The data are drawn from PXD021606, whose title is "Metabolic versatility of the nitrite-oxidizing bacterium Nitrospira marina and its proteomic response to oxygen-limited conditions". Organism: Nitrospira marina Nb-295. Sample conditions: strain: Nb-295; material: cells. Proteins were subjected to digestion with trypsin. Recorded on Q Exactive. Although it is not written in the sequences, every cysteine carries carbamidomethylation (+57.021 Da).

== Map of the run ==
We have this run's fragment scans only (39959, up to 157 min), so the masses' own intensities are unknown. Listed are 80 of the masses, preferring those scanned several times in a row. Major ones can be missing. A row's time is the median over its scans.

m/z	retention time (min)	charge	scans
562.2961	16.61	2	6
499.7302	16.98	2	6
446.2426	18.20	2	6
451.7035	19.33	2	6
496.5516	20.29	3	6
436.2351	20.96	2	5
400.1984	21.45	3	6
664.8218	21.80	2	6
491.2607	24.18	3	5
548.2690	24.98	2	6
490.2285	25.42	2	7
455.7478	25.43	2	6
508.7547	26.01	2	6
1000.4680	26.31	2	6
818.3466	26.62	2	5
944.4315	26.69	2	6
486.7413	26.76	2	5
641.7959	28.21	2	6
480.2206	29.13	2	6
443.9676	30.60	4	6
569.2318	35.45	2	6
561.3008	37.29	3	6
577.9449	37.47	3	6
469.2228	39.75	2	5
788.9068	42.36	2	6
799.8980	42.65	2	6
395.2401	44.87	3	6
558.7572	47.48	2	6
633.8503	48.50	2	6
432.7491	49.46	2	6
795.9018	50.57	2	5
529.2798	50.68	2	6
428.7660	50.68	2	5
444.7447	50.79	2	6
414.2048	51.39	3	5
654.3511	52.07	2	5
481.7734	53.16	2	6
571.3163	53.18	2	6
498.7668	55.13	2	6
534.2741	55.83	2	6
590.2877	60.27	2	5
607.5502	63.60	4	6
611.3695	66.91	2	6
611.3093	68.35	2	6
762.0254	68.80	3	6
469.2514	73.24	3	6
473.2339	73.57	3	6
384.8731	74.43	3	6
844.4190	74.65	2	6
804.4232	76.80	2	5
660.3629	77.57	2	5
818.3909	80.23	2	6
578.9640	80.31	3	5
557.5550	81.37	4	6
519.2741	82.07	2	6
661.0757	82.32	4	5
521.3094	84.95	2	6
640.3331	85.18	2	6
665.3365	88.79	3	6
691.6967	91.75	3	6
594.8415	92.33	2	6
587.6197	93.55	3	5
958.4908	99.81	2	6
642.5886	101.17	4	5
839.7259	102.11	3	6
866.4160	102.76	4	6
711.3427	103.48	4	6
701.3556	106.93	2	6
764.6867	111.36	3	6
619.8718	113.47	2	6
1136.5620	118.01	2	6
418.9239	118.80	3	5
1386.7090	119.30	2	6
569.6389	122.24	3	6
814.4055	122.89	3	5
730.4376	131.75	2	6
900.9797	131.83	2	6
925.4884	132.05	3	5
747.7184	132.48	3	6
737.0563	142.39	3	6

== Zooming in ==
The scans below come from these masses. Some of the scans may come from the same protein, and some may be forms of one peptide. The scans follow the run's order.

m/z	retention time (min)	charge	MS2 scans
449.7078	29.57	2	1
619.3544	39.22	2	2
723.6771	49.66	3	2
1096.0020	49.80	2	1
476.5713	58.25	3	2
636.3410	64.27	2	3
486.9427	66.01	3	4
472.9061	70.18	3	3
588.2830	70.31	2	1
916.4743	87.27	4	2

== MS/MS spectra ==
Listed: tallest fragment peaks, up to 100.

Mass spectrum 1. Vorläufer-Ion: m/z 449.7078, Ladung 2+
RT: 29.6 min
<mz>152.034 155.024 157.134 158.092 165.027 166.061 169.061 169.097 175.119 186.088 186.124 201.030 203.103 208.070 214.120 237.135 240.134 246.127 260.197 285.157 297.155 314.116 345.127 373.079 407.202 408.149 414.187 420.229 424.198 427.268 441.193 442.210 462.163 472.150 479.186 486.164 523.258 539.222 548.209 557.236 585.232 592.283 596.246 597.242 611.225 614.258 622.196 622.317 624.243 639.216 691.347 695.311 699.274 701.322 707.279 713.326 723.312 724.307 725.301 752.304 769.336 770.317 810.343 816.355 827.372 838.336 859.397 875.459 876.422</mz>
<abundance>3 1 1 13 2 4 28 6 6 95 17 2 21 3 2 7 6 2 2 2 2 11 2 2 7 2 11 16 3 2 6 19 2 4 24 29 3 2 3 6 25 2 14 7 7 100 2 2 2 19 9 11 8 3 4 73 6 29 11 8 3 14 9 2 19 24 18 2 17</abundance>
Fragment assignments: [(260.197, "y2 +IK"), (420.229, "y3 +C"), (557.236, "y4 +D[Cation:Na]"), (614.258, "y5 +G"), (713.326, "y6 +V"), (827.372, "y7 +N"), (414.187, "y7++"), (186.088, "b2 +AN"), (285.157, "b3 +V"), (479.186, "b5 +GD[Cation:Na]"), (639.216, "b6 +C"), (752.304, "b7 +I"), (539.222, "y4-H2O"), (596.246, "y5-H2O"), (695.311, "y6-H2O"), (810.343, "y7-NH3"), (169.061, "b2-NH3"), (462.163, "b5-NH3"), (622.196, "b6-NH3"), (158.092, "a2"), (611.225, "a6"), (724.307, "a7"), (441.193, "prec-NH3++"), (186.124, "internal NV-CO"), (214.120, "internal NV"), (408.149, "internal NVGD[Cation:Na]")]
Hits:
1. ANVGDCIK with a sodium ion in place of a proton (+21.982 Da); the site is not settled	tentative, 45%
2. ANVGDCLK, carrying a sodium ion in place of a proton (+21.982 Da) at an undetermined site	tentative, 45%
The I/L forms fit the peaks equally well.
From: Plastocyanin-like domain-containing protein (NITMOv2_4529, A0A0K2GIY6, Nitrospira moscoviensis)

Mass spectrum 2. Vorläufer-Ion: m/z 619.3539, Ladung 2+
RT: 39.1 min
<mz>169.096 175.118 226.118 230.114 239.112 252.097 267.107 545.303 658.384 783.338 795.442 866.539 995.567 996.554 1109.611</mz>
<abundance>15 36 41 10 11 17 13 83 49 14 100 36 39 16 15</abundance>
Fragment assignments: [(175.118, "y1 +R"), (545.303, "y5"), (658.384, "y6 +I"), (795.442, "y7 +H"), (995.567, "y9 +SI"), (1109.611, "y10 +N"), (226.118, "b2-NH3")]
Hits:
1. KNSIHIGIAER	firm, 99%
From: Plastocyanin-like domain-containing protein (NITMOv2_4529, A0A0K2GIY6, Nitrospira moscoviensis)

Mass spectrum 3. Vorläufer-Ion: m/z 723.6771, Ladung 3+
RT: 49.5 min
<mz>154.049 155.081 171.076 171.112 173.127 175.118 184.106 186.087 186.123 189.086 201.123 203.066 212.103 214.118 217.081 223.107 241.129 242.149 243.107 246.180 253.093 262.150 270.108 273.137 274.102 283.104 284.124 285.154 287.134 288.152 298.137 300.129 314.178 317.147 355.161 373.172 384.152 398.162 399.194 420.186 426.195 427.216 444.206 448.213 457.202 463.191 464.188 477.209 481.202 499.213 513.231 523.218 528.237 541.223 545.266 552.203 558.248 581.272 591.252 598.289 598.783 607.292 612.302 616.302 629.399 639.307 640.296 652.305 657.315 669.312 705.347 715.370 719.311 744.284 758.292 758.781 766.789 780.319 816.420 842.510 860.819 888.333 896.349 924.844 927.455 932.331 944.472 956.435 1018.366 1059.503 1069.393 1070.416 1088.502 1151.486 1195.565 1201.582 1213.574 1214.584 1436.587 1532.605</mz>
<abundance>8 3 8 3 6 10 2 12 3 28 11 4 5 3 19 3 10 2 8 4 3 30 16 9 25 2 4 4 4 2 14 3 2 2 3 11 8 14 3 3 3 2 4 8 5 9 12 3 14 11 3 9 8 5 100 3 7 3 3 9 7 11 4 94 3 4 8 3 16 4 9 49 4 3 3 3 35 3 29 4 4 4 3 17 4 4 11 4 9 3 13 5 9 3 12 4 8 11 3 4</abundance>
Fragment assignments: [(175.118, "y1 +R"), (262.150, "y2 +S"), (448.213, "y4 +GE"), (545.266, "y5 +P"), (273.137, "y5++"), (616.302, "y6 +A"), (715.370, "y7 +V"), (816.420, "y8 +T"), (944.472, "y9 +Q"), (203.066, "b2 +DS"), (373.172, "b4 +LG"), (444.206, "b5 +A"), (558.248, "b6 +N"), (657.315, "b7 +V"), (528.237, "y5-NH3"), (598.289, "y6-H2O"), (298.137, "b3-H2O"), (355.161, "b4-H2O"), (426.195, "b5-H2O"), (541.223, "b6-NH3"), (639.307, "b7-H2O"), (640.296, "b7-NH3"), (288.152, "a3"), (155.081, "internal PG"), (171.112, "internal LG"), (173.127, "internal SL-CO"), (184.106, "internal NP-CO"), (186.087, "internal AN"), (186.123, "internal NV-CO"), (189.086, "internal ES-CO"), (201.123, "internal SL"), (212.103, "internal NP"), (214.118, "internal NV"), (217.081, "internal ES"), (242.149, "internal LGA"), (243.107, "internal GAN"), (274.102, "internal GES"), (284.124, "internal PGE"), (285.154, "internal ANV"), (398.162, "internal NPGE"), (513.231, "internal PGEQT")]
Hits:
1. DSLGANVGNNPGEQTVAPGESR	firm, 99%
From: a variant or close relative of Plastocyanin-like domain-containing protein (NITMOv2_4529, A0A0K2GIY6, Nitrospira moscoviensis)

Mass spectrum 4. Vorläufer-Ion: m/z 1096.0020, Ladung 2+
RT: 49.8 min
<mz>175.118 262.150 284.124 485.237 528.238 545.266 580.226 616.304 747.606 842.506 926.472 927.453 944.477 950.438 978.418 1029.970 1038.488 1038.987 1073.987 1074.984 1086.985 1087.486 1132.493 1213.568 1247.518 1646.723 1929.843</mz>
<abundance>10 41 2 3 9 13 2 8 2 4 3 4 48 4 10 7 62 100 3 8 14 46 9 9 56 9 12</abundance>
Fragment assignments: [(175.118, "y1 +R"), (262.150, "y2 +S"), (545.266, "y5 +PGE"), (616.304, "y6 +A"), (944.477, "y9 +QTV"), (580.226, "b6"), (1247.518, "b13"), (1646.723, "b17"), (1929.843, "b20 +PGE"), (528.238, "y5-NH3"), (926.472, "y9-H2O"), (1086.985, "prec-H2O++"), (1087.486, "prec-NH3++"), (284.124, "internal PGE")]
Hits:
1. DSLGANVGNNPGEQTVAPGESR and a sodium ion in place of a proton (+21.982 Da), position not fixed by the fragments	tentative, 40%
From: a variant or close relative of Plastocyanin-like domain-containing protein (NITMOv2_4529, A0A0K2GIY6, Nitrospira moscoviensis), if the peptide is right

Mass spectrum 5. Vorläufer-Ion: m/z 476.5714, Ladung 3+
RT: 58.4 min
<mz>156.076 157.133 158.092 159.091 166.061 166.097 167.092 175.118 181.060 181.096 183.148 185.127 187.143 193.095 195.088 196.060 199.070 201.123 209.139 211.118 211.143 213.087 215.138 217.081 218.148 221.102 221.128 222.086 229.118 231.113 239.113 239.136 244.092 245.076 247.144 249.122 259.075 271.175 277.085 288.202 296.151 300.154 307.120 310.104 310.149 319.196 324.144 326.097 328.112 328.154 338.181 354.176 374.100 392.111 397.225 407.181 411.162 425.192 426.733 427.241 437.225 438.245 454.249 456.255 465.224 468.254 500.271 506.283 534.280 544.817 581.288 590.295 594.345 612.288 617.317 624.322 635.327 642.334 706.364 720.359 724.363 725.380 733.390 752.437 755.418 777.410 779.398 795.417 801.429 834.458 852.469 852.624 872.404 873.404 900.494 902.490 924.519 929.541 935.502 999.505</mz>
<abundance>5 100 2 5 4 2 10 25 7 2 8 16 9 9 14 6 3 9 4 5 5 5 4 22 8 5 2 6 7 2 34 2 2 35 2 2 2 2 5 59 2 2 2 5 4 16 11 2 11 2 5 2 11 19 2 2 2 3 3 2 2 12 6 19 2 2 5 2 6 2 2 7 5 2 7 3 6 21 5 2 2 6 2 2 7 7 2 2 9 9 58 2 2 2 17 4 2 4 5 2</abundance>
Fragment assignments: [(218.148, "y2 +AK"), (319.196, "y3 +T"), (456.255, "y4 +H"), (642.334, "y5 +W"), (755.418, "y6 +L"), (852.469, "y7 +P"), (426.733, "y7++"), (999.505, "y8 +M[Oxidation]"), (185.127, "b2 +AI"), (300.154, "b3 +D"), (201.123, "y2-NH3"), (438.245, "y4-H2O"), (624.322, "y5-H2O"), (834.458, "y7-H2O"), (935.502, "y8-CH4SO"), (157.133, "a2"), (310.149, "internal HTA"), (374.100, "internal DEM[Oxidation]-H2O"), (392.111, "internal DEM[Oxidation]"), (397.225, "internal PLW"), (407.181, "internal WHT-H2O"), (425.192, "internal WHT"), (437.225, "internal LWH"), (534.280, "internal PLWH"), (635.327, "internal PLWHT"), (706.364, "internal PLWHTA"), (159.091, "imm. W")]
Hits:
1. AIDEM[Oxidation]PLWHTAK	firm, 99%
From: a variant or close relative of Plastocyanin-like domain-containing protein (NITMOv2_4529, A0A0K2GIY6, Nitrospira moscoviensis)

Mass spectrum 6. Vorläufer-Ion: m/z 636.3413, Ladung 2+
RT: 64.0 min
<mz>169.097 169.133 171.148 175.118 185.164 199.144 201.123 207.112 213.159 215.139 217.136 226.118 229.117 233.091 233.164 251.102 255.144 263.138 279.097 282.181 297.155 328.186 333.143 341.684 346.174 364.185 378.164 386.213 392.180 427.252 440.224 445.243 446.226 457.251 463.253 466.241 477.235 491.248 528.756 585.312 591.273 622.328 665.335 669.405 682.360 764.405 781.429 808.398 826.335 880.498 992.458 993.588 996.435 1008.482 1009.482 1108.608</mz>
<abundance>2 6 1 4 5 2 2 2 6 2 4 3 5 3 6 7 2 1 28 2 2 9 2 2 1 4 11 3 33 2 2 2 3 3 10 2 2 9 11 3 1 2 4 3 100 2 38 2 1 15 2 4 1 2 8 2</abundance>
Fragment assignments: [(175.118, "y1 +R"), (386.213, "y4 +GGP"), (457.251, "y5 +A"), (585.312, "y6 +Q"), (682.360, "y7 +P"), (341.684, "y7++"), (781.429, "y8 +V"), (880.498, "y9 +V"), (993.588, "y10 +L"), (1108.608, "y11 +D"), (279.097, "b2 +YD"), (392.180, "b3 +L"), (491.248, "b4 +V"), (255.144, "y2-NH3"), (440.224, "y5-NH3"), (665.335, "y7-NH3"), (764.405, "y8-NH3"), (251.102, "a2"), (364.185, "a3"), (463.253, "a4"), (171.148, "internal VV-CO"), (185.164, "internal LV-CO"), (199.144, "internal VV"), (201.123, "internal DL-CO"), (213.159, "internal LV"), (226.118, "internal PQ"), (229.117, "internal DL"), (297.155, "internal PQA"), (328.186, "internal DLV"), (427.252, "internal DLVV")]
Hits:
1. YDLVVPQAGGPR	firm, 99%
From: Plastocyanin-like domain-containing protein (NITMOv2_4529, A0A0K2GIY6, Nitrospira moscoviensis)

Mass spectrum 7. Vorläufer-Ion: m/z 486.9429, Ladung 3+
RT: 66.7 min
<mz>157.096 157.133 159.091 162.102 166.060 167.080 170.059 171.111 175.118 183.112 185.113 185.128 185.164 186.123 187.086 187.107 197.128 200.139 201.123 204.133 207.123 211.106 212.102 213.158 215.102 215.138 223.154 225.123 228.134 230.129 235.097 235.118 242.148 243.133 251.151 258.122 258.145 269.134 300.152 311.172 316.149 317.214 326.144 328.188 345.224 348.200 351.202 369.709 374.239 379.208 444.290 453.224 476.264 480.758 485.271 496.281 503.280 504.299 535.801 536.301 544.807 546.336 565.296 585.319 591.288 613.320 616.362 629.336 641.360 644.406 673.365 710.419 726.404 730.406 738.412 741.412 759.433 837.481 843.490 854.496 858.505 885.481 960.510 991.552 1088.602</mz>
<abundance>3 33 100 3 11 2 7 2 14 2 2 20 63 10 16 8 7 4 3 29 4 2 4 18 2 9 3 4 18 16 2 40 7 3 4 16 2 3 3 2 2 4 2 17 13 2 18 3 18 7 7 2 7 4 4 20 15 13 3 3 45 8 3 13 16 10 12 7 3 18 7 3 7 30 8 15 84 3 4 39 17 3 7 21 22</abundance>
Fragment assignments: [(175.118, "y1 +R"), (379.208, "y3 +FG"), (613.320, "y5 +PH"), (741.412, "y6 +K"), (854.496, "y7 +L"), (991.552, "y8 +H"), (496.281, "y8++"), (1088.602, "y9 +P"), (544.807, "y9++"), (673.365, "y11++ +AW"), (185.128, "b2 +IA"), (536.301, "y9-NH3++"), (629.336, "y10-NH3++"), (157.133, "a2"), (348.200, "internal PHL"), (159.091, "imm. W")]
Hits:
1. IAWPHLKPHFGR	firm, 99%
From: Plastocyanin-like domain-containing protein (NITMOv2_4529, A0A0K2GIY6, Nitrospira moscoviensis)

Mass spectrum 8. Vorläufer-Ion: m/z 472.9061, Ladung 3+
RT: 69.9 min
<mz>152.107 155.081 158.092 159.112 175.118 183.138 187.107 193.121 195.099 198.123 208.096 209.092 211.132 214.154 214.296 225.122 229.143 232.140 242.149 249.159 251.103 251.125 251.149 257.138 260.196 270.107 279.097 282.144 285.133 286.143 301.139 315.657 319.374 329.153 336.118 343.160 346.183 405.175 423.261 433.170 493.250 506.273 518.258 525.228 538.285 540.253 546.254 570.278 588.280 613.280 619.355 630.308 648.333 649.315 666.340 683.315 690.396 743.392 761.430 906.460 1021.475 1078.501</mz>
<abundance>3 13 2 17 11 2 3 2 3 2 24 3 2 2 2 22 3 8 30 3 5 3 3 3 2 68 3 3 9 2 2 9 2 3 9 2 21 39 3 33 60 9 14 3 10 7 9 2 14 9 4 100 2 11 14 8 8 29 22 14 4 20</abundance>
Fragment assignments: [(175.118, "y1 +R"), (232.140, "y2 +G"), (346.183, "y3 +N"), (493.250, "y4 +F"), (630.308, "y5 +H"), (315.657, "y5++"), (743.392, "y6 +I"), (906.460, "y7 +Y"), (1021.475, "y8 +D"), (1078.501, "y9 +G"), (588.280, "y10++ +P"), (242.149, "b2 +LQ"), (158.092, "y1-NH3"), (329.153, "y3-NH3"), (613.280, "y5-NH3"), (225.122, "b2-NH3"), (214.154, "a2"), (155.081, "internal PG"), (251.103, "internal DY-CO"), (251.149, "internal IH"), (257.138, "internal HF-CO"), (270.107, "internal PGD"), (279.097, "internal DY"), (285.133, "internal HF"), (336.118, "internal GDY"), (433.170, "internal PGDY"), (546.254, "internal PGDYI"), (683.315, "internal PGDYIH")]
Hits:
1. LQPGDYIHFNGR	firm, 99%
From: Plastocyanin-like domain-containing protein (NITMOv2_4529, A0A0K2GIY6, Nitrospira moscoviensis)

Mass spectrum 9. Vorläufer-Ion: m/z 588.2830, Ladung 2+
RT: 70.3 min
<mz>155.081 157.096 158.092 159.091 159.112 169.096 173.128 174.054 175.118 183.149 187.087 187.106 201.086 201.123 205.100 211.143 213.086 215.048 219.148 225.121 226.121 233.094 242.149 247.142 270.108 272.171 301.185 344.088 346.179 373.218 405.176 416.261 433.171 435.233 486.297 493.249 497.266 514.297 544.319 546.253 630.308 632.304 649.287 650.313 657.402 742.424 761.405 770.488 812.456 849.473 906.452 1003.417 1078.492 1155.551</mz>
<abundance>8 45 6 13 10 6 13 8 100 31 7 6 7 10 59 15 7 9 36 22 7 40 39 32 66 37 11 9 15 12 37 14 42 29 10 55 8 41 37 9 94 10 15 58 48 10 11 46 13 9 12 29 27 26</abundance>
Against scan 8, this peptide measures about 241.15 Da lighter. The peaks in common include scan 8's y1, y3, y4, y5, y7 and y9.
Fragment assignments: [(175.118, "y1 +R"), (346.179, "y3 +NG"), (493.249, "y4 +F"), (630.308, "y5 +H"), (906.452, "y7 +YI"), (1078.492, "y9 +GD"), (155.081, "b2 +PG"), (270.108, "b3 +D"), (433.171, "b4 +Y"), (546.253, "b5 +I"), (158.092, "y1-NH3"), (405.176, "a4")]
Hits:
1. PGDYIHFNGR	firm, 99%
From: Plastocyanin-like domain-containing protein (NITMOv2_4529, A0A0K2GIY6, Nitrospira moscoviensis)

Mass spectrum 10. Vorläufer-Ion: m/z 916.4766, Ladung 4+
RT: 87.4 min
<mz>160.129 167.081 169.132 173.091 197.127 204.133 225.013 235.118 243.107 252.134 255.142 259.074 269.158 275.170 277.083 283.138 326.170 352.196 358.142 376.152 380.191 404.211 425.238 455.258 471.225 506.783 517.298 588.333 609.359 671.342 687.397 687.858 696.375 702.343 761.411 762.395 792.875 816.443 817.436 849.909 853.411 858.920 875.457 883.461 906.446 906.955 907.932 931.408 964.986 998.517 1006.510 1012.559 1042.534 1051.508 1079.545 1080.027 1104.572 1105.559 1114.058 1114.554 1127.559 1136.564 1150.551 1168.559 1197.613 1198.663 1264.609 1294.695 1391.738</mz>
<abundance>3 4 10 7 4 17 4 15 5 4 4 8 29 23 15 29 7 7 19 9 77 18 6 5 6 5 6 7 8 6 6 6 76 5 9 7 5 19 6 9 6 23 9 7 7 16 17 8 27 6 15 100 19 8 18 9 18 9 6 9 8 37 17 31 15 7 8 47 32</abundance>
Fragment assignments: none
Hits: no reliable match

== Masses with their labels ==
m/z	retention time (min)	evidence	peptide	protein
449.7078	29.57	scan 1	ANVGDCIK, carrying a sodium ion in place of a proton (+21.982 Da) at an undetermined site (I or L uncertain)	Plastocyanin-like domain-containing protein (A0A0K2GIY6)
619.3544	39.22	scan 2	KNSIHIGIAER	Plastocyanin-like domain-containing protein (A0A0K2GIY6)
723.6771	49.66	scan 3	DSLGANVGNNPGEQTVAPGESR	a variant or close relative of Plastocyanin-like domain-containing protein (A0A0K2GIY6)
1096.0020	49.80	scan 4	DSLGANVGNNPGEQTVAPGESR with a sodium ion in place of a proton (+21.982 Da); the site is not settled (only a guess)	a variant or close relative of Plastocyanin-like domain-containing protein (A0A0K2GIY6), if the peptide is right
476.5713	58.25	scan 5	AIDEM[Oxidation]PLWHTAK	a variant or close relative of Plastocyanin-like domain-containing protein (A0A0K2GIY6)
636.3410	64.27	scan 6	YDLVVPQAGGPR	Plastocyanin-like domain-containing protein (A0A0K2GIY6)
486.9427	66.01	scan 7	IAWPHLKPHFGR	Plastocyanin-like domain-containing protein (A0A0K2GIY6)
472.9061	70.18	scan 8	LQPGDYIHFNGR	Plastocyanin-like domain-containing protein (A0A0K2GIY6)
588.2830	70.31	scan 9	PGDYIHFNGR	Plastocyanin-like domain-containing protein (A0A0K2GIY6)
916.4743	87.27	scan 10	unlabelled	-

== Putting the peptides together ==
- Scans 1, 2, 3, 5, 6, 7, 8 and 9: 8 peptides of Plastocyanin-like domain-containing protein (NITMOv2_4529, A0A0K2GIY6, Nitrospira moscoviensis) or of its close relatives. Scan 4 may belong here too.